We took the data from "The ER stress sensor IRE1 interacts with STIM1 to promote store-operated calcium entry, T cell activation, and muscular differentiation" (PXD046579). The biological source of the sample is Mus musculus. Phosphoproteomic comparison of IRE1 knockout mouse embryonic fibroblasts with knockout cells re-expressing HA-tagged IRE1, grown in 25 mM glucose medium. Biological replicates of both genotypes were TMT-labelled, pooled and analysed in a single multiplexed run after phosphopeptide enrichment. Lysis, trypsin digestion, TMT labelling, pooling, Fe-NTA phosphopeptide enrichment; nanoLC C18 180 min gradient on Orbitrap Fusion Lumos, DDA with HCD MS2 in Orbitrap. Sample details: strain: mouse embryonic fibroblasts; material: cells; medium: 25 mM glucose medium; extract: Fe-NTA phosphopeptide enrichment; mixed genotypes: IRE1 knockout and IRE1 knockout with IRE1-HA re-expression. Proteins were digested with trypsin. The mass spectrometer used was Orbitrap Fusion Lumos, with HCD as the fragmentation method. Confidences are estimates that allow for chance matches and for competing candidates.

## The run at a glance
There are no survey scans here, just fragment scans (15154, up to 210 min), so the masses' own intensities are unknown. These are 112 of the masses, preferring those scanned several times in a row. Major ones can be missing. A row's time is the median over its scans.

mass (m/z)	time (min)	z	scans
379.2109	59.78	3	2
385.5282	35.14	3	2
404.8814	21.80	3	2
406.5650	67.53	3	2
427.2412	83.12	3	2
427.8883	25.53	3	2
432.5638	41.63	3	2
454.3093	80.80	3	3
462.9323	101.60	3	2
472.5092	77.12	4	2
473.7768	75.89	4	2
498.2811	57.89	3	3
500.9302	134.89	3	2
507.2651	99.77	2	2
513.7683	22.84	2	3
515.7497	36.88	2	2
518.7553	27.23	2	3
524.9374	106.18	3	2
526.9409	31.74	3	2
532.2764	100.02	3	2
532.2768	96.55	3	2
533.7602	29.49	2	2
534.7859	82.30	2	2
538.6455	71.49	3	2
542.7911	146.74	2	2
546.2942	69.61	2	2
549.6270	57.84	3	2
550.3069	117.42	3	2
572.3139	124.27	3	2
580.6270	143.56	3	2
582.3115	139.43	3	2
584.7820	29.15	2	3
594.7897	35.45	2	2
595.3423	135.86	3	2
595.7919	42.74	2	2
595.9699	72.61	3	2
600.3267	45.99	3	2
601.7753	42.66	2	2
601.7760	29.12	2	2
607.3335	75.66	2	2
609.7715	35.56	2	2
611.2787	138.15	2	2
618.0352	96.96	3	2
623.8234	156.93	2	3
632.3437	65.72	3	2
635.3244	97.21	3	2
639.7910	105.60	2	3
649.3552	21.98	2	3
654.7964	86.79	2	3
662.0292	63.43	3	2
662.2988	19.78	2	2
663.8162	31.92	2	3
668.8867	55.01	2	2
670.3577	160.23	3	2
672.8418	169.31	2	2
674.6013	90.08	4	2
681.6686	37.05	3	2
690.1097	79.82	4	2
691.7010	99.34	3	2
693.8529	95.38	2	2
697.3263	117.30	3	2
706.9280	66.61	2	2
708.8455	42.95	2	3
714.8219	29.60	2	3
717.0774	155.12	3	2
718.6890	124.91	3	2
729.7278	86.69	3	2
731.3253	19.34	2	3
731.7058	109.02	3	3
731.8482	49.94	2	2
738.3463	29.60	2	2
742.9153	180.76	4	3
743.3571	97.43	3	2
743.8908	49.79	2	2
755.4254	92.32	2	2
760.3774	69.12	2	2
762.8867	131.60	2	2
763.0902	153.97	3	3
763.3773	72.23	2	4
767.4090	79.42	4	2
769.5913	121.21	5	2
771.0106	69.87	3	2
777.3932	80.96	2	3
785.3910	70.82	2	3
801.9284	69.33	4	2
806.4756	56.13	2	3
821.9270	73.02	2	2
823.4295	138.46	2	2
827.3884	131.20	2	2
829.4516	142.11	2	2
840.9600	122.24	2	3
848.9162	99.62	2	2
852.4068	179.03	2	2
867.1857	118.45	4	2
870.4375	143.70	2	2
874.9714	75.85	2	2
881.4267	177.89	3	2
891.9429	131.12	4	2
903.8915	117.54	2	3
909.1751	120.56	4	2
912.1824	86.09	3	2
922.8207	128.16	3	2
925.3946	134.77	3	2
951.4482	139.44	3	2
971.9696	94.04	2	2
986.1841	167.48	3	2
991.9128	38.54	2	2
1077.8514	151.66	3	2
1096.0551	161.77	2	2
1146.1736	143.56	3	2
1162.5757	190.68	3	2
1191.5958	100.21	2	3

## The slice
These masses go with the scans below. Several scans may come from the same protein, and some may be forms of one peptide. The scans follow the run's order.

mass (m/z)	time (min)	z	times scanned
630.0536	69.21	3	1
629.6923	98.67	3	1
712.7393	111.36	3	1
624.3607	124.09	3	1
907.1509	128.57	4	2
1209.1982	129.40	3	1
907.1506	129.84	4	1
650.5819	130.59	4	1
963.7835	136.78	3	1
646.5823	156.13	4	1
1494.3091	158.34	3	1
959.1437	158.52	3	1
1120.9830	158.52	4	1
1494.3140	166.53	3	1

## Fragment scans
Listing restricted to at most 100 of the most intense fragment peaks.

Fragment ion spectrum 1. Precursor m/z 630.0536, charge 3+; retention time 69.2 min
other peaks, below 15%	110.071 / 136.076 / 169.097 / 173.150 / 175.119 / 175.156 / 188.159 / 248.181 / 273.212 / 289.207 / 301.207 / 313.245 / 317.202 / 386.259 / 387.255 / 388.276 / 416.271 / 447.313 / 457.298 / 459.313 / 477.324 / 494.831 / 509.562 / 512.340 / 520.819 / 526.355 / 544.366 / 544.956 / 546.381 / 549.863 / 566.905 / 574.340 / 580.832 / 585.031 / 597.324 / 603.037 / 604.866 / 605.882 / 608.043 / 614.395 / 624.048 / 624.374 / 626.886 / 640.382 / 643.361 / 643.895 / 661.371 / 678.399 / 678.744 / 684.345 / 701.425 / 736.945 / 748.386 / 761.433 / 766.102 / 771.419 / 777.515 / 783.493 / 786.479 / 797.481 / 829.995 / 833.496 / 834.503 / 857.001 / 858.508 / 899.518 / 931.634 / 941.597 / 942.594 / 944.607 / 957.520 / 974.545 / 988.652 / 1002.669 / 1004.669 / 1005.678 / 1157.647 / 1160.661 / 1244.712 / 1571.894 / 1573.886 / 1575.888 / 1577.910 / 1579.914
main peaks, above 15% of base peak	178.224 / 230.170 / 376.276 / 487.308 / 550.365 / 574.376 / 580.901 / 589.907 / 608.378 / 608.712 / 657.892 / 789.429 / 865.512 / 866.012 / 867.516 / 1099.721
Ranked matches:
- [+229.1629]-SVASSQPAK[+229.1629]PTK[+229.1629] (prob. 99%)
Assigned peaks:
- 230.170: whole tag
- 289.207: a1
- 317.202: b1
- 376.276: y1
- 388.276: a2
- 416.271: b2
- 459.313: a3
- 477.324: y2
- 487.308: b3
- 526.355: int PAK[+229.1629]
- 550.365: y6(2+)
- 574.340: b4
- 574.376: y3
- 605.882: y7-NH3(2+)
- 614.395: y7(2+)
- 624.048: p-H2O(3+)
- 624.374: p-NH3(3+)
- 643.361: b5-H2O
- 657.892: b9(2+)
- 661.371: b5
- 701.425: y9(2+)
- 736.945: y10(2+)
- 761.433: a6
- 771.419: b6-H2O
- 786.479: y11(2+)
- 789.429: b6
- 931.634: y4
- 957.520: b8
- 1002.669: y5
- 1099.721: y6

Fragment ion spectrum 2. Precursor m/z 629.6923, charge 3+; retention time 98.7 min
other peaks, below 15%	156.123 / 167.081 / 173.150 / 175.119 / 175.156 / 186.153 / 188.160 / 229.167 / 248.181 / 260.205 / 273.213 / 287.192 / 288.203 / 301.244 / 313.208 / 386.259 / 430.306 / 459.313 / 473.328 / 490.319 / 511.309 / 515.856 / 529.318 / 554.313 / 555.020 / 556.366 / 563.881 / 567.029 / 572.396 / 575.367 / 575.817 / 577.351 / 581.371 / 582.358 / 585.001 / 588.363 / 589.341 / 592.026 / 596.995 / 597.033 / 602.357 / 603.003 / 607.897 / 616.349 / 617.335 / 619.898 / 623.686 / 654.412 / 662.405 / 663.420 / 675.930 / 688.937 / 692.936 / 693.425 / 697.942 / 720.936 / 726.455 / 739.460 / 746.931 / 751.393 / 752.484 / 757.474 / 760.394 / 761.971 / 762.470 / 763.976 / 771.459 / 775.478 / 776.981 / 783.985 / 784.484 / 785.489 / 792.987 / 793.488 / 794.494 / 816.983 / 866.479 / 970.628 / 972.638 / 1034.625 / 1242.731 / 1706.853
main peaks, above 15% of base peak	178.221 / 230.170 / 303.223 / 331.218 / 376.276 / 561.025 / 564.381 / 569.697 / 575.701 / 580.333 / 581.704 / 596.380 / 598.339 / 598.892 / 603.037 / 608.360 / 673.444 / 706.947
Ranked matches:
- [+229.1629]-TPTS[+79.9663]PK[+229.1629]TLM[+15.9949]K[+229.1629] (prob. 98%)
Assigned peaks:
- 230.170: whole tag
- 303.223: a1
- 331.218: b1
- 376.276: y1
- 459.313: y2-CH4SO
- 511.309: b3-H2O
- 529.318: b3
- 564.381: y6-CH4SO(2+)
- 572.396: y3-CH4SO
- 575.817: b6(2+)
- 577.351: b7-H3PO4(2+)
- 596.380: y6(2+)
- 597.033: p-H3PO4(3+)
- 598.339: b4-H3PO4
- 608.360: p-CH4SO(3+)
- 617.335: b7-H2O(2+)
- 623.686: p-H2O(3+)
- 673.444: y4-CH4SO

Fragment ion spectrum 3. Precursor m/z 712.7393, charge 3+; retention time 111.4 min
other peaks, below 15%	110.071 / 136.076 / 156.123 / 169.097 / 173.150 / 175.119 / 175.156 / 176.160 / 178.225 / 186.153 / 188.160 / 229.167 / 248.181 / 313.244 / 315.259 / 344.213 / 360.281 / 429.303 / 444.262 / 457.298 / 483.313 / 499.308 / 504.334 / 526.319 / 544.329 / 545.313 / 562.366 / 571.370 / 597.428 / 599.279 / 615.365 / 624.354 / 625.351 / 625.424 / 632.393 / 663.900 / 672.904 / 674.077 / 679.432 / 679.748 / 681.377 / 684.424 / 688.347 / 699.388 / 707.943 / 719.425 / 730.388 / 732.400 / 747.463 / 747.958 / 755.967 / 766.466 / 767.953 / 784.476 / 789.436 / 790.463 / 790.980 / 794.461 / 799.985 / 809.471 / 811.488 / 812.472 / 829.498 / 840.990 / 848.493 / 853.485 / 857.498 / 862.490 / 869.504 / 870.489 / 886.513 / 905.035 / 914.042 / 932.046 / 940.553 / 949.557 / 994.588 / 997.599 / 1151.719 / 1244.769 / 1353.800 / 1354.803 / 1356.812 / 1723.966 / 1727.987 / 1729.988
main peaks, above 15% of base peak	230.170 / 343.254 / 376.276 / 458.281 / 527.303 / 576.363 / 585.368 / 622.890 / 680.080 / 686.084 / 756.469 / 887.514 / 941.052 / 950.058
Ranked matches:
- [+229.1629]-IDS[+79.9663]PGLK[+229.1629]PASQQK[+229.1629] (prob. 99%)
Assigned peaks:
- 169.097: int PA
- 230.170: whole tag
- 315.259: a1
- 343.254: b1
- 376.276: y1
- 444.262: y6(2+)
- 458.281: b2
- 504.334: y2
- 527.303: b3-H3PO4
- 576.363: b7-H3PO4(2+)
- 615.365: y3-NH3
- 622.890: y7(2+)
- 624.354: b4-H3PO4
- 625.351: b7(2+)
- 625.424: int PGLK[+229.1629]
- 632.393: y3
- 679.432: y8(2+)
- 680.080: p-H3PO4(3+)
- 681.377: b5-H3PO4
- 707.943: y9(2+)
- 719.425: y4
- 747.463: y10-H2O(2+)
- 747.958: y10-NH3(2+)
- 756.469: y10(2+)
- 767.953: b11-H3PO4(2+)
- 790.463: y5
- 790.980: y11-H3PO4(2+)
- 794.461: b6-H3PO4
- 848.493: y12-H3PO4(2+)
- 869.504: y6-H2O
- 870.489: y6-NH3
- 887.514: y6
- 1151.719: b7-H3PO4
- 1244.769: y7

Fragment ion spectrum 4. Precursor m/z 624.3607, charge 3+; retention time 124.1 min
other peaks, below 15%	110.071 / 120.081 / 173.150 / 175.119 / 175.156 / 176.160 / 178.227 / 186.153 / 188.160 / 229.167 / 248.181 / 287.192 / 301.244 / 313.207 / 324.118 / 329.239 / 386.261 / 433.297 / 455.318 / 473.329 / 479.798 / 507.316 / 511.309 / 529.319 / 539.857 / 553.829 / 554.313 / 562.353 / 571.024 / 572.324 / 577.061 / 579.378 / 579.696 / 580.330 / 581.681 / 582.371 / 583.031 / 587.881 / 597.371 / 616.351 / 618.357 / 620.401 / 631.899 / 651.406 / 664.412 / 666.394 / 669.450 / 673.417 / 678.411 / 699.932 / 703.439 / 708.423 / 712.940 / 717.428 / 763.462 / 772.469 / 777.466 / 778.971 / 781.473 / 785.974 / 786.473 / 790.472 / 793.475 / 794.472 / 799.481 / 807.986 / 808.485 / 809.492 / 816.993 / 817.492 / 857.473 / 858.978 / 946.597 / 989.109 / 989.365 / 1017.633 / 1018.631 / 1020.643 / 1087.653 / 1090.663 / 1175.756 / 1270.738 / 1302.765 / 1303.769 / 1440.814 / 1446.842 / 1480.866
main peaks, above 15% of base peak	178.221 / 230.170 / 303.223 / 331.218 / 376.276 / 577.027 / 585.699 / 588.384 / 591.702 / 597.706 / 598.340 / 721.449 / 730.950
Relative to scan 2, this peptide measures about 15.99 Da lighter. The peaks in common include that scan's b1, b3 and y1. Moved by the same mass, divided by the ion's charge: that scan's y6(2+) to 588.384.
Ranked matches:
- [+229.1629]-TPTS[+79.9663]PK[+229.1629]TLMK[+229.1629] (prob. 95%)
Assigned peaks:
- 230.170: whole tag
- 303.223: a1
- 331.218: b1
- 376.276: y1
- 507.316: y2
- 511.309: b3-H2O
- 529.319: b3
- 539.857: y5(2+)
- 579.378: y6-H2O(2+)
- 588.384: y6(2+)
- 591.702: p-H3PO4(3+)
- 598.340: b4-H3PO4
- 618.357: p-H2O(3+)
- 620.401: y3
- 669.450: int PK[+229.1629]TL
- 673.417: y8-H3PO4(2+)
- 703.439: y4-H2O
- 721.449: y4
- 1175.756: y6

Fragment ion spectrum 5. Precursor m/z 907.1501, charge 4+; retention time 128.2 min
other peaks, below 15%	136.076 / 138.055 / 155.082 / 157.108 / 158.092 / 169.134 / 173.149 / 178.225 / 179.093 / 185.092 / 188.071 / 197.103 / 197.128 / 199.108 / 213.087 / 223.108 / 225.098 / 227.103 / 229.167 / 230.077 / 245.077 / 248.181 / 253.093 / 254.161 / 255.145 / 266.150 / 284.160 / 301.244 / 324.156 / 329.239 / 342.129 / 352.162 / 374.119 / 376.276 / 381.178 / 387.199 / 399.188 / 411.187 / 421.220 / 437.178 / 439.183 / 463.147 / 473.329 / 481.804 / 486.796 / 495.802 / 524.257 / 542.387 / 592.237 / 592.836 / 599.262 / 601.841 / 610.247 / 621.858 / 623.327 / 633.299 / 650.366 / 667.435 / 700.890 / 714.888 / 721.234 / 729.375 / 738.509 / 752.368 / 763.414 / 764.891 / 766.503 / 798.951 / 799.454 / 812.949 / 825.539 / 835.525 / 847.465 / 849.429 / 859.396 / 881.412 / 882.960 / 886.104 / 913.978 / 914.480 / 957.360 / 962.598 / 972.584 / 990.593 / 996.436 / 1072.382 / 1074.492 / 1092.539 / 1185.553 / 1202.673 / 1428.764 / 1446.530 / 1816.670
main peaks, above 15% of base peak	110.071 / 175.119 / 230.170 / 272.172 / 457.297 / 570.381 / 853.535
Ranked matches:
- [+229.1629]-VQIPVSHPDPEPVSDNEDDSY[+79.9663]DEEVHDPR (prob. 55%)
- [+229.1629]-VQIPVSHPDPEPVSDNEDDS[+79.9663]YDEEVHDPR (prob. 30%)
- [+229.1629]-VQIPVSHPDPEPVS[+79.9663]DNEDDSYDEEVHDPR (prob. 10%)
Localization is not certain.
Assigned peaks under the best match:
- 110.071: immonium H
- 136.076: immonium Y
- 157.108: y1-H2O
- 158.092: y1-NH3
- 169.134: int PV-CO
- 175.119: y1
- 185.092: int PD-CO
- 197.103: int SH-CO
- 197.128: int PV
- 199.108: int PE-CO
- 213.087: int PD
- 225.098: int SH
- 227.103: int PE
- 230.077: int DN
- 230.170: whole tag
- 245.077: int ED
- 253.093: int HD
- 254.161: y2-H2O
- 255.145: y2-NH3
- 266.150: int PVS-H2O
- 272.172: y2
- 284.160: int PVS
- 301.244: a1
- 324.156: int PEP
- 329.239: b1
- 342.129: int DPE
- 352.162: int VHD
- 374.119: int DEE
- 387.199: y3
- 399.188: int PVSD
- 421.220: int PVSH
- 437.178: int SHPD
- 439.183: int PDPE
- 457.297: b2
- 486.796: b7-H2O(2+)
- 495.802: b7(2+)
- 524.257: y4
- 542.387: a3
- 570.381: b3
- 592.836: b9-H2O(2+)
- 601.841: b9(2+)
- 623.327: y5
- 633.299: int PVSHPD
- 650.366: b10(2+)
- 667.435: b4
- 714.888: b11(2+)
- 738.509: a5
- 752.368: y6
- 763.414: b12(2+)
- 766.503: b5
- 812.949: b13(2+)
- 825.539: a6
- 835.525: b6-H2O
- 847.465: b14-H2O(2+)
- 853.535: b6
- 881.412: y7
- 913.978: b15(2+)
- 914.480: b15(2+) 13C
- 962.598: a7
- 972.584: b7-H2O
- 990.593: b7
- 996.436: y8
- 1185.553: b20-NH3(2+)
- 1202.673: b9
- 1428.764: b11

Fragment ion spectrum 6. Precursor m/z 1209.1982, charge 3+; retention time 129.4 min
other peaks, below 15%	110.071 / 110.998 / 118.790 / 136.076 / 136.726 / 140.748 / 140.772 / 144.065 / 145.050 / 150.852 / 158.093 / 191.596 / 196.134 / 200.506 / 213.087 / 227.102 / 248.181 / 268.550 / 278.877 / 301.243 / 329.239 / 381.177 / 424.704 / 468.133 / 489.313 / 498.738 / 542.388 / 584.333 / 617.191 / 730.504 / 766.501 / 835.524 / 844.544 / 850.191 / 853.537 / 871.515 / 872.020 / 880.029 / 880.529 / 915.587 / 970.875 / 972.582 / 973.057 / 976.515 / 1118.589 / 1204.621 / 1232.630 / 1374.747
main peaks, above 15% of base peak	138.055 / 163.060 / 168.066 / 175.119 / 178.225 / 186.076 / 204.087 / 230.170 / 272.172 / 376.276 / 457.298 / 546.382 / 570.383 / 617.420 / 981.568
Ranked matches:
- [+229.1629]-VQIPVSHPDPEPVSDNEDDSY[+79.9663]DEEVHDPR (prob. 55%)
- [+229.1629]-VQIPVSHPDPEPVSDNEDDS[+79.9663]YDEEVHDPR (prob. 15%)
- [+229.1629]-VQIPVSHPDPEPVS[+79.9663]DNEDDSYDEEVHDPR (prob. 15%)
Localization is not certain.
Assigned peaks under the best match:
- 110.071: immonium H
- 136.076: immonium Y
- 158.093: y1-NH3
- 175.119: y1
- 230.170: whole tag
- 272.172: y2
- 301.243: a1
- 329.239: b1
- 457.298: b2
- 542.388: a3
- 570.383: b3
- 766.501: b5
- 835.524: b6-H2O
- 853.537: b6
- 972.582: b7-H2O

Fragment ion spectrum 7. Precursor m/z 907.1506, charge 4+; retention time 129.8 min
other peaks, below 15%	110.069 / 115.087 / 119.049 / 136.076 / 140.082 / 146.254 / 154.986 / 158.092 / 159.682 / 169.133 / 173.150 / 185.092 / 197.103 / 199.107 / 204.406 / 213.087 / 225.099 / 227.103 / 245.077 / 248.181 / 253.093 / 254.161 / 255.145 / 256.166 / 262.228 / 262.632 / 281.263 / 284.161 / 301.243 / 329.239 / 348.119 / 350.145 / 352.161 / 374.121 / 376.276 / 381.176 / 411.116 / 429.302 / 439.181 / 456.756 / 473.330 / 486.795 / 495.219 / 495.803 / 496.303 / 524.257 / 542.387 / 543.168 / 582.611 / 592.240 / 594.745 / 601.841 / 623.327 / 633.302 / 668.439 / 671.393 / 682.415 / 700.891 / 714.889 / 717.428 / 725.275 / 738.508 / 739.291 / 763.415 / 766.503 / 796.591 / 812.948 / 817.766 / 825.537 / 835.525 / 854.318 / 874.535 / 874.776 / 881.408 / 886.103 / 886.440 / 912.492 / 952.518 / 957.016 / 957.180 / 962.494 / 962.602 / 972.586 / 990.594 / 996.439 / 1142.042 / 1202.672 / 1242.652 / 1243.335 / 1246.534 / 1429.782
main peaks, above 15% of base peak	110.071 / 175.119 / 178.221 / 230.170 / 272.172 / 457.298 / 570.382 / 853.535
Ranked matches:
- [+229.1629]-VQIPVSHPDPEPVS[+79.9663]DNEDDSYDEEVHDPR (prob. 80%)
- [+229.1629]-VQIPVSHPDPEPVSDNEDDSY[+79.9663]DEEVHDPR (prob. 15%)
Localization is not certain.
Assigned peaks under the best match:
- 110.071: immonium H
- 136.076: immonium Y
- 158.092: y1-NH3
- 175.119: y1
- 185.092: int PD-CO
- 197.103: int SH-CO
- 199.107: int PE-CO
- 213.087: int PD
- 225.099: int SH
- 227.103: int PE
- 230.170: whole tag
- 245.077: int ED
- 253.093: int HD
- 254.161: y2-H2O
- 255.145: y2-NH3
- 262.632: y4(2+)
- 272.172: y2
- 284.161: int PVS
- 301.243: a1
- 329.239: b1
- 350.145: int HPD
- 352.161: int VHD
- 374.121: int DEE
- 429.302: a2
- 439.181: int PDPE
- 457.298: b2
- 486.795: b7-H2O(2+)
- 495.219: int EEVH
- 495.803: b7(2+)
- 496.303: b7(2+) 13C
- 524.257: y4
- 542.387: a3
- 570.382: b3
- 601.841: b9(2+)
- 623.327: y5
- 633.302: int PVSHPD
- 714.889: b11(2+)
- 738.508: a5
- 763.415: b12(2+)
- 766.503: b5
- 812.948: b13(2+)
- 825.537: a6
- 835.525: b6-H2O
- 853.535: b6
- 881.408: y7
- 962.602: a7
- 972.586: b7-H2O
- 990.594: b7
- 996.439: y8
- 1202.672: b9
- 1246.534: y10

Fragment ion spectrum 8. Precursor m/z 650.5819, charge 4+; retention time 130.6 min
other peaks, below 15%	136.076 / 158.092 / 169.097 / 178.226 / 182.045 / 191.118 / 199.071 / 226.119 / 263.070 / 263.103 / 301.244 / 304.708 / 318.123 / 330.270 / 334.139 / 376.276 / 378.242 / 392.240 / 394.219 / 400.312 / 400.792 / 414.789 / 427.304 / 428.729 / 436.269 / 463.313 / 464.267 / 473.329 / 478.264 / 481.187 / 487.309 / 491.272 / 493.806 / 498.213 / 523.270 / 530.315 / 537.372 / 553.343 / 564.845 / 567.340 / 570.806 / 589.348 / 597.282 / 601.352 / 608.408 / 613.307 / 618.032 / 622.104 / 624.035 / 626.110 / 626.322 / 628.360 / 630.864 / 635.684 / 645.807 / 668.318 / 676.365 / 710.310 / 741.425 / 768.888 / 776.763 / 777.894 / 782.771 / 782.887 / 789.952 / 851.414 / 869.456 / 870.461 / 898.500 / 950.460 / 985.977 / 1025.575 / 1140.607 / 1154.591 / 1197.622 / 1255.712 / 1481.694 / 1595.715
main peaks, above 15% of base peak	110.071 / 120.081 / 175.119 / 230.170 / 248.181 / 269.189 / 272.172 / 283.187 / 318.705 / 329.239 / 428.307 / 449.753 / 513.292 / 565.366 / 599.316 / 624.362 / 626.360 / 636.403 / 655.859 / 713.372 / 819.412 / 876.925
Ranked matches:
- [+229.1629]-VVHAFDM[+15.9949]EDLGDK[+229.1629]AVYC[+57.0215]R (prob. 99%)
Assigned peaks:
- 110.071: immonium H
- 120.081: immonium F
- 136.076: immonium Y
- 158.092: y1-NH3
- 175.119: y1
- 230.170: whole tag
- 263.070: int DM[+15.9949]
- 263.103: int FD
- 283.187: b3(2+)
- 301.244: a1
- 318.123: y2-NH3
- 318.705: b4(2+)
- 329.239: b1
- 334.139: int AFD
- 392.240: b5(2+)
- 400.312: a2
- 428.307: b2
- 449.753: b6(2+)
- 481.187: y3-NH3
- 498.213: y3
- 513.292: y6(2+)
- 523.270: b7(2+)
- 530.315: int GDK[+229.1629]
- 537.372: a3
- 565.366: b3
- 570.806: y7(2+)
- 597.282: y4
- 599.316: y8(2+)
- 601.352: int GDK[+229.1629]A
- 608.408: a4
- 636.403: b4
- 655.859: y9(2+)
- 668.318: y5
- 713.372: y10(2+)
- 768.888: y11-H2O(2+)
- 777.894: y11(2+)
- 819.412: y12-CH4SO(2+)
- 851.414: y12(2+)
- 898.500: b6
- 1025.575: y6
- 1140.607: y7
- 1197.622: y8

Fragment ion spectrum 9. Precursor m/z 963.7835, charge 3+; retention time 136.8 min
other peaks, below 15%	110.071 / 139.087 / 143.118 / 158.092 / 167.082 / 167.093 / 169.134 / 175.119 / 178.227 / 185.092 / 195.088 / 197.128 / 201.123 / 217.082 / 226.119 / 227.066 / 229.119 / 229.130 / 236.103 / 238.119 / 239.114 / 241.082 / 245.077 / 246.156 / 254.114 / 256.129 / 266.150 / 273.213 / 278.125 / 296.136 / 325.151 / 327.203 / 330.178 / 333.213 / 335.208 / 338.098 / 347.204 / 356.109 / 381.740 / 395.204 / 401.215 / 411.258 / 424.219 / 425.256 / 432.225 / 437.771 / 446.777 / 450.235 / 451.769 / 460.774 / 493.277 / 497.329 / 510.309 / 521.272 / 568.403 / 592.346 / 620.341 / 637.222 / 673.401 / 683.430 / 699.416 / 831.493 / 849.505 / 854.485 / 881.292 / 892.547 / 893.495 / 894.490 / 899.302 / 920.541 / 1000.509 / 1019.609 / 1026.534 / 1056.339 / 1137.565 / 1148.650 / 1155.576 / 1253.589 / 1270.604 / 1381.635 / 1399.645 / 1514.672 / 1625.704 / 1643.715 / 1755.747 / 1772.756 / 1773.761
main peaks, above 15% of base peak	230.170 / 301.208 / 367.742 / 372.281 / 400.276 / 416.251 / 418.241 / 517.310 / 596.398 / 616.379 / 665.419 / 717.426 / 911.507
Ranked matches:
- [+229.1629]-AVPVS[+79.9663]PSAVEEDEDEDGHTVVATAR (prob. 80%)
- [+229.1629]-AVPVSPS[+79.9663]AVEEDEDEDGHTVVATAR (prob. 20%)
Localization is not certain.
Assigned peaks under the best match:
- 110.071: immonium H
- 158.092: y1-NH3
- 167.082: int PS-H2O
- 167.093: int GH-CO
- 169.134: int VP-CO
- 175.119: y1
- 185.092: int PS
- 195.088: int GH
- 197.128: int VP
- 201.123: int TV
- 217.082: int ED-CO
- 227.066: int ED-H2O
- 229.119: int VE
- 229.130: y2-NH3
- 230.170: whole tag
- 238.119: int PSA-H2O
- 239.114: int HT
- 245.077: int ED
- 246.156: y2
- 256.129: int PSA
- 273.213: a1
- 278.125: int GHT-H2O
- 296.136: int GHT
- 301.208: b1
- 330.178: y3-NH3
- 347.204: y3
- 372.281: a2
- 395.204: int GHTV
- 400.276: b2
- 401.215: y4-NH3
- 418.241: y4
- 497.329: b3
- 517.310: y5
- 568.403: a4
- 596.398: b4
- 616.379: y6
- 665.419: b5-H3PO4
- 699.416: y7-H2O
- 717.426: y7
- 849.505: b7-H3PO4
- 854.485: y8
- 893.495: y9-H2O
- 911.507: y9
- 920.541: b8-H3PO4
- 1000.509: b8-H2O
- 1019.609: b9-H3PO4
- 1026.534: y10
- 1137.565: y11-H2O
- 1148.650: b10-H3PO4
- 1155.576: y11
- 1270.604: y12
- 1381.635: y13-H2O
- 1399.645: y13
- 1514.672: y14
- 1625.704: y15-H2O
- 1643.715: y15
- 1755.747: y16-NH3
- 1772.756: y16
- 1773.761: y16 13C

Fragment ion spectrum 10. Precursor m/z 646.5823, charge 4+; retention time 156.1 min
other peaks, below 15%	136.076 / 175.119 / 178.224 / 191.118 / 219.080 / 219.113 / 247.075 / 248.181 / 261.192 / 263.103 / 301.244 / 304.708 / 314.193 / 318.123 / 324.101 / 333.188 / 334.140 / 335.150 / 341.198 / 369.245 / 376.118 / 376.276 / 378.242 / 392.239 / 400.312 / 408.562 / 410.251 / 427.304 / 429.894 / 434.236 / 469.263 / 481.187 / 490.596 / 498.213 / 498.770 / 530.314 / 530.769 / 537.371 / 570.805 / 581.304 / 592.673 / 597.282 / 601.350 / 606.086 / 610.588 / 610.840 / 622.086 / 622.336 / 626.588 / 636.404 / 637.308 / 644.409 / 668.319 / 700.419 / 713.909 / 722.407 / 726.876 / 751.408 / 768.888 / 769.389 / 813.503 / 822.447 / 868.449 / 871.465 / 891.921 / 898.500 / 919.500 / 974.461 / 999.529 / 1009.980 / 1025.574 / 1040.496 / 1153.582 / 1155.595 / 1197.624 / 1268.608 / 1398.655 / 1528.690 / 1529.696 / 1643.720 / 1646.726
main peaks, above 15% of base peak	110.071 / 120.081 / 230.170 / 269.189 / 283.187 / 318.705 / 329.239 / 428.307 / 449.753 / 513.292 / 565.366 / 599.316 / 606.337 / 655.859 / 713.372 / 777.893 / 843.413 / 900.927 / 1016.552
Compared with scan 8, this peptide measures about 16.00 Da lighter. The peaks in common include scan 8's y6, y6(2+), y7(2+), y8, y8(2+), y9(2+), y10(2+) and y11(2+). Moved by the same mass, divided by the ion's charge: scan 8's y12(2+) to 843.413.
Ranked matches:
- [+229.1629]-VVHAFDMEDLGDK[+229.1629]AVYC[+57.0215]R (prob. 99%)
Assigned peaks:
- 110.071: immonium H
- 120.081: immonium F
- 136.076: immonium Y
- 175.119: y1
- 191.118: int AF-CO
- 219.080: int DM-CO
- 219.113: int AF
- 230.170: whole tag
- 247.075: int DM
- 263.103: int FD
- 283.187: b3(2+)
- 301.244: a1
- 318.123: y2-NH3
- 318.705: b4(2+)
- 324.101: int YC[+57.0215]
- 329.239: b1
- 334.140: int AFD
- 335.150: y2
- 376.118: int DME
- 392.239: b5(2+)
- 400.312: a2
- 428.307: b2
- 449.753: b6(2+)
- 481.187: y3-NH3
- 498.213: y3
- 513.292: y6(2+)
- 530.314: int GDK[+229.1629]
- 537.371: a3
- 565.366: b3
- 570.805: y7(2+)
- 597.282: y4
- 599.316: y8(2+)
- 601.350: int GDK[+229.1629]A
- 636.404: b4
- 637.308: b9(2+)
- 655.859: y9(2+)
- 668.319: y5
- 713.372: y10(2+)
- 768.888: y11-H2O(2+)
- 769.389: y11-H2O(2+) 13C
- 777.893: y11(2+)
- 843.413: y12(2+)
- 891.921: y13-H2O(2+)
- 898.500: b6
- 900.927: y13(2+)
- 974.461: y14(2+)
- 1009.980: y15(2+)
- 1025.574: y6
- 1197.624: y8

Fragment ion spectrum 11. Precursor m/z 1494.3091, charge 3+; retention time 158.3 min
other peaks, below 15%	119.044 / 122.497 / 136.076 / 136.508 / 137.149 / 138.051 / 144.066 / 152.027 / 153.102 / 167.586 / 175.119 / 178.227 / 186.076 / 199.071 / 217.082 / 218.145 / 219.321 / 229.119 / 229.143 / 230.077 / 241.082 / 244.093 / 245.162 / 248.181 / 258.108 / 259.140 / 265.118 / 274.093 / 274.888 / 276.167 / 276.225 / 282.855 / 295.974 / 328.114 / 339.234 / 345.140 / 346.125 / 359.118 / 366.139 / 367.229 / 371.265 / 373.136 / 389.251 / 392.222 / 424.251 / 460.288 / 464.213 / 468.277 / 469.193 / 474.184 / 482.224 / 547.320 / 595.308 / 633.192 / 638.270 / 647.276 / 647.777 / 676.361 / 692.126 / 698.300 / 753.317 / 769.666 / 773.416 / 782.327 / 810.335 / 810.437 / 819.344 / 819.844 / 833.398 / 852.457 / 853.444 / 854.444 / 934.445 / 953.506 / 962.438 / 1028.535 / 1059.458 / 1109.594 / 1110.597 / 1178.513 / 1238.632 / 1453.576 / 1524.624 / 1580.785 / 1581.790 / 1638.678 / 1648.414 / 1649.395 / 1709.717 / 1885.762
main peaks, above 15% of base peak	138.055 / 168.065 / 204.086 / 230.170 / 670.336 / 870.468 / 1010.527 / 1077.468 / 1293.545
Ranked matches:
- [+229.1629]-HTSDYEDTDTEGGAYTDQELDETLNDEVGT[+79.9663]PPESAITR (prob. 99%)
Assigned peaks:
- 136.076: immonium Y
- 175.119: y1
- 199.071: int DT-H2O
- 217.082: int DT
- 229.119: int LD
- 230.077: int ND
- 230.170: whole tag
- 244.093: int DQ
- 258.108: int QE
- 259.140: y2-NH3
- 265.118: int YT
- 276.167: y2
- 328.114: int EDT-H2O
- 339.234: a1
- 345.140: int TDQ
- 346.125: int EDT
- 359.118: int NDE
- 367.229: b1
- 373.136: int DQE
- 389.251: y3
- 460.288: y4
- 468.277: b2
- 474.184: int TDQE
- 482.224: int PPESA
- 547.320: y5
- 595.308: int PPESAI
- 638.270: b9-H2O(2+)
- 647.276: b9(2+)
- 647.777: b9(2+) 13C
- 670.336: b4
- 676.361: y6
- 753.317: b11-H2O(2+)
- 773.416: y7
- 810.335: b13-H2O(2+)
- 819.344: b13(2+)
- 819.844: b13(2+) 13C
- 833.398: b5
- 852.457: y8-H2O
- 853.444: y8-NH3
- 870.468: y8
- 934.445: a6
- 953.506: y9-H3PO4
- 962.438: b6
- 1010.527: y10-H3PO4
- 1059.458: b7-H2O
- 1077.468: b7
- 1109.594: y11-H3PO4
- 1110.597: y11-H3PO4 13C
- 1178.513: b8
- 1238.632: y12-H3PO4
- 1293.545: b9
- 1580.785: y15-H3PO4
- 1581.790: y15-H3PO4 13C

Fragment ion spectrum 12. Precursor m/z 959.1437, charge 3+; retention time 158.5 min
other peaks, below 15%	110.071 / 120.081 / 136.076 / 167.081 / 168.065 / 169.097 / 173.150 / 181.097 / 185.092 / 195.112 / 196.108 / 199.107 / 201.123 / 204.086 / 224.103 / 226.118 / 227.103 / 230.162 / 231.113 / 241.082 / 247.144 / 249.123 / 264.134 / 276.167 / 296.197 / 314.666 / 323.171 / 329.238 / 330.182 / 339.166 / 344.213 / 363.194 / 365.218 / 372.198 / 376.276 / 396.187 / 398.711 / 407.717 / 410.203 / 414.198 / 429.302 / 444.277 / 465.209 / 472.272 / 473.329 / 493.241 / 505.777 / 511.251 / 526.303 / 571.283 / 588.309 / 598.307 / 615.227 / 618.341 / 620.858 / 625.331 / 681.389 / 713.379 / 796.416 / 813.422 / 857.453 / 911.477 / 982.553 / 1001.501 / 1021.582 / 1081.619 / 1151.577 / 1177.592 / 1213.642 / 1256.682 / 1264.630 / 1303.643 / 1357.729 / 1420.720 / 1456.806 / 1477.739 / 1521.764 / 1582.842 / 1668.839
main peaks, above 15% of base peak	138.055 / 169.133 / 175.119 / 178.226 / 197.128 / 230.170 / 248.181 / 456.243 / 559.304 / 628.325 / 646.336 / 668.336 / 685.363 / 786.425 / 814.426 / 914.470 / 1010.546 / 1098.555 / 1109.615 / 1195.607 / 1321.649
Ranked matches:
- [+229.1629]-GGGASSPAPVVFTVGS[+79.9663]PPSGATPPQSTR (prob. 99%)
Assigned peaks:
- 120.081: immonium F
- 167.081: int SP-H2O
- 169.097: int PA
- 169.133: int PV-CO
- 175.119: y1
- 181.097: int TP-H2O
- 185.092: int SP
- 195.112: int PP
- 197.128: int PV
- 199.107: int TP
- 201.123: int TV
- 226.118: int PQ
- 230.170: whole tag
- 231.113: int FT-H2O
- 247.144: int VF
- 249.123: int FT
- 276.167: y2
- 296.197: int PVV
- 323.171: int PPQ
- 339.166: int PPSG
- 344.213: b2
- 365.218: int PAPV
- 410.203: int PPQS
- 414.198: int PQST
- 444.277: a4
- 472.272: b4
- 511.251: int PPQST
- 559.304: b5
- 571.283: y5-NH3
- 588.309: y5
- 598.307: y12(2+)
- 618.341: a6
- 628.325: b6-H2O
- 646.336: b6
- 668.336: y6-NH3
- 685.363: y6
- 786.425: a8
- 796.416: b8-H2O
- 814.426: b8
- 857.453: y8
- 911.477: b9
- 914.470: y9
- 982.553: a10
- 1001.501: y10
- 1010.546: b10
- 1081.619: a11
- 1098.555: y11
- 1109.615: b11
- 1177.592: y12-H2O
- 1195.607: y12
- 1256.682: b12
- 1264.630: y13-H3PO4
- 1321.649: y14-H3PO4
- 1357.729: b13
- 1420.720: y15-H3PO4
- 1456.806: b14
- 1521.764: y16-H3PO4
- 1582.842: b16-H3PO4
- 1668.839: y17-H3PO4

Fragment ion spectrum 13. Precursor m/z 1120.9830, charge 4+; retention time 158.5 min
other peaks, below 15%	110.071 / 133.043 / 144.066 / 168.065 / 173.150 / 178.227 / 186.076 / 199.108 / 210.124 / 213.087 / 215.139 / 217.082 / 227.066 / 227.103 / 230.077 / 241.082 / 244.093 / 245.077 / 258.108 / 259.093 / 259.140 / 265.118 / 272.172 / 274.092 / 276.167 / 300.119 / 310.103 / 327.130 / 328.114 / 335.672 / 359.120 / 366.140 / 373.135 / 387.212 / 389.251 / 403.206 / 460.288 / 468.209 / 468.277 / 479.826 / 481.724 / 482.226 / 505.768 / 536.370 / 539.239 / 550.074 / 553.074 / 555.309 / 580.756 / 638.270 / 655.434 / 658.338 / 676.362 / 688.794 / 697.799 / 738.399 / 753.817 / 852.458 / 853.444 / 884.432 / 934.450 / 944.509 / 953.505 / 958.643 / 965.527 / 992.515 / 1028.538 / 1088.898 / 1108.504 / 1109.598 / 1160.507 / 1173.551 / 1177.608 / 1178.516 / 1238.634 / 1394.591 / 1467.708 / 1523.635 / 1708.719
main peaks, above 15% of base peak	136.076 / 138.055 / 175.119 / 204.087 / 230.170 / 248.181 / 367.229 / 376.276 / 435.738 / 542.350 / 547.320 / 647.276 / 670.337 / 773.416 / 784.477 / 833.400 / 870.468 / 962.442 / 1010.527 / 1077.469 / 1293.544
The same neutral mass as scan 11, at another charge and at about the same time. The peaks in common include scan 11's y1, y2, y3, y4, y5, y6, y7 and y8.
Ranked matches:
- [+229.1629]-HTSDYEDTDTEGGAYTDQELDETLNDEVGT[+79.9663]PPESAITR (prob. 99%)
Assigned peaks:
- 110.071: immonium H
- 136.076: immonium Y
- 175.119: y1
- 199.108: int PE-CO
- 215.139: int TL
- 217.082: int DT
- 227.066: int ED-H2O
- 227.103: int PE
- 230.077: int ND
- 230.170: whole tag
- 244.093: int DQ
- 245.077: int ED
- 258.108: int QE
- 259.140: y2-NH3
- 265.118: int YT
- 276.167: y2
- 335.672: b4(2+)
- 359.120: int NDE
- 367.229: b1
- 373.135: int DQE
- 387.212: y7(2+)
- 389.251: y3
- 435.738: y8(2+)
- 460.288: y4
- 468.277: b2
- 481.724: b6(2+)
- 482.226: int PPESA
- 505.768: y10-H3PO4(2+)
- 539.239: b7(2+)
- 547.320: y5
- 555.309: b3
- 580.756: b8-H2O(2+)
- 638.270: b9-H2O(2+)
- 647.276: b9(2+)
- 670.337: b4
- 676.362: y6
- 688.794: b10-H2O(2+)
- 697.799: b10(2+)
- 773.416: y7
- 833.400: b5
- 852.458: y8-H2O
- 853.444: y8-NH3
- 870.468: y8
- 934.450: a6
- 953.505: y9-H3PO4
- 962.442: b6
- 1010.527: y10-H3PO4
- 1077.469: b7
- 1108.504: y10
- 1109.598: y11-H3PO4
- 1160.507: b8-H2O
- 1178.516: b8
- 1238.634: y12-H3PO4
- 1293.544: b9
- 1394.591: b10
- 1467.708: y14-H3PO4
- 1523.635: b11
- 1708.719: b14

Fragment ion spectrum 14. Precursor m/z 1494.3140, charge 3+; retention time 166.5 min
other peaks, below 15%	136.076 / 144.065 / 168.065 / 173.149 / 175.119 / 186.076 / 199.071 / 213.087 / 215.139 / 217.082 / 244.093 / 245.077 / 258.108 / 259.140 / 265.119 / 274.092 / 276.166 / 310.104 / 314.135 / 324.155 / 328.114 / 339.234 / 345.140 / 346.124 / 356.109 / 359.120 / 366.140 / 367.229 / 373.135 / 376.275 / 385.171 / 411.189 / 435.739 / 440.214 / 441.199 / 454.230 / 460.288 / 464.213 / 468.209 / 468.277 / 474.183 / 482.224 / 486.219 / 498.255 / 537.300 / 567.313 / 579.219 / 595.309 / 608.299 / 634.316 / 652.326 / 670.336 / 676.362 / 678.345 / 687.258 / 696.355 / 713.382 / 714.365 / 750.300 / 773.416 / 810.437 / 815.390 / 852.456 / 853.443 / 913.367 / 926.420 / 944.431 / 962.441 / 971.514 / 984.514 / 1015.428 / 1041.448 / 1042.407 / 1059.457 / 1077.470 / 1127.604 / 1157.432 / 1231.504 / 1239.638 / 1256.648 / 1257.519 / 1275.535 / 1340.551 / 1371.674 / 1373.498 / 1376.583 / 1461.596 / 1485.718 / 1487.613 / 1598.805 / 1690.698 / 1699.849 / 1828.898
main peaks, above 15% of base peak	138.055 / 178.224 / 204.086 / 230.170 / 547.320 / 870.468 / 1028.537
The same precursor as scan 11, but 8 min later. A modification may sit on another residue here, which would move the fragments between the two sites. Shared peaks include scan 11's b2, y1, y2, y4, y5, y6, y7 and y8.
Ranked matches:
- [+229.1629]-HTS[+79.9663]DYEDTDTEGGAYTDQELDETLNDEVGTPPESAITR (prob. 95%)
Assigned peaks:
- 136.076: immonium Y
- 175.119: y1
- 199.071: int DT-H2O
- 215.139: int TL
- 217.082: int DT
- 230.170: whole tag
- 244.093: int DQ
- 245.077: int ED
- 258.108: int QE
- 259.140: y2-NH3
- 265.119: int YT
- 276.166: y2
- 314.135: int PES
- 324.155: int PPE
- 328.114: int EDT-H2O
- 339.234: a1
- 345.140: int TDQ
- 346.124: int EDT
- 359.120: int NDE
- 367.229: b1
- 373.135: int DQE
- 385.171: int PESA
- 411.189: int PPES
- 435.739: y8(2+)
- 460.288: y4
- 468.277: b2
- 474.183: int TDQE
- 482.224: int PPESA
- 486.219: int DQEL
- 498.255: int PESAI
- 537.300: b3-H3PO4
- 547.320: y5
- 579.219: b7(2+)
- 595.309: int PPESAI
- 652.326: b4-H3PO4
- 676.362: y6
- 687.258: b9(2+)
- 750.300: b4
- 773.416: y7
- 815.390: b5-H3PO4
- 852.456: y8-H2O
- 853.443: y8-NH3
- 870.468: y8
- 913.367: b5
- 944.431: b6-H3PO4
- 971.514: y9
- 1028.537: y10
- 1042.407: b6
- 1059.457: b7-H3PO4
- 1127.604: y11
- 1157.432: b7
- 1256.648: y12
- 1275.535: b9-H3PO4
- 1371.674: y13
- 1373.498: b9
- 1376.583: b10-H3PO4
- 1485.718: y14
- 1598.805: y15
- 1690.698: b14-H3PO4
- 1699.849: y16
- 1828.898: y17

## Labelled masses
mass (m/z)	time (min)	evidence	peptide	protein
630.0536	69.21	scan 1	[+229.1629]-SVASSQPAK[+229.1629]PTK[+229.1629]	Tjp1
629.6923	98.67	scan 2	[+229.1629]-TPTS[+79.9663]PK[+229.1629]TLM[+15.9949]K[+229.1629]	Tjp1
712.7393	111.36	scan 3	[+229.1629]-IDS[+79.9663]PGLK[+229.1629]PASQQK[+229.1629]	Tjp1
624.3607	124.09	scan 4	[+229.1629]-TPTS[+79.9663]PK[+229.1629]TLMK[+229.1629]	Tjp1
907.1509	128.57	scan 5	[+229.1629]-VQIPVSHPDPEPVSDNEDDSY[+79.9663]DEEVHDPR (site uncertain)	Tjp1
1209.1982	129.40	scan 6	[+229.1629]-VQIPVSHPDPEPVSDNEDDSY[+79.9663]DEEVHDPR (site uncertain)	Tjp1
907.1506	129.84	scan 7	[+229.1629]-VQIPVSHPDPEPVS[+79.9663]DNEDDSYDEEVHDPR (site uncertain)	Tjp1
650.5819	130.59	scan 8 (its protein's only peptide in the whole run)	[+229.1629]-VVHAFDM[+15.9949]EDLGDK[+229.1629]AVYC[+57.0215]R	Cisd1 (rests on one peptide)
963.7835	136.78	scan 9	[+229.1629]-AVPVS[+79.9663]PSAVEEDEDEDGHTVVATAR (site uncertain)	Tjp1
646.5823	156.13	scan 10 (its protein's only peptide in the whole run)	[+229.1629]-VVHAFDMEDLGDK[+229.1629]AVYC[+57.0215]R	Cisd1 (rests on one peptide)
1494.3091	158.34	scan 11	[+229.1629]-HTSDYEDTDTEGGAYTDQELDETLNDEVGT[+79.9663]PPESAITR	Tjp1
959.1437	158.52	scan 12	[+229.1629]-GGGASSPAPVVFTVGS[+79.9663]PPSGATPPQSTR	Ulk1
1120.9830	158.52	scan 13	[+229.1629]-HTSDYEDTDTEGGAYTDQELDETLNDEVGT[+79.9663]PPESAITR	Tjp1
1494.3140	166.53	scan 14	[+229.1629]-HTS[+79.9663]DYEDTDTEGGAYTDQELDETLNDEVGTPPESAITR	Tjp1

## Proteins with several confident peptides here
- Scans 1, 2, 3, 4, 5, 6, 7, 9, 11, 13 and 14: 6 peptides of Tight junction protein 1 (Tjp1, P39447). These scans cover residues 112-140, 175-186, 839-876, 910-922, 1564-1573 and 1610-1634 of its 1745 residues.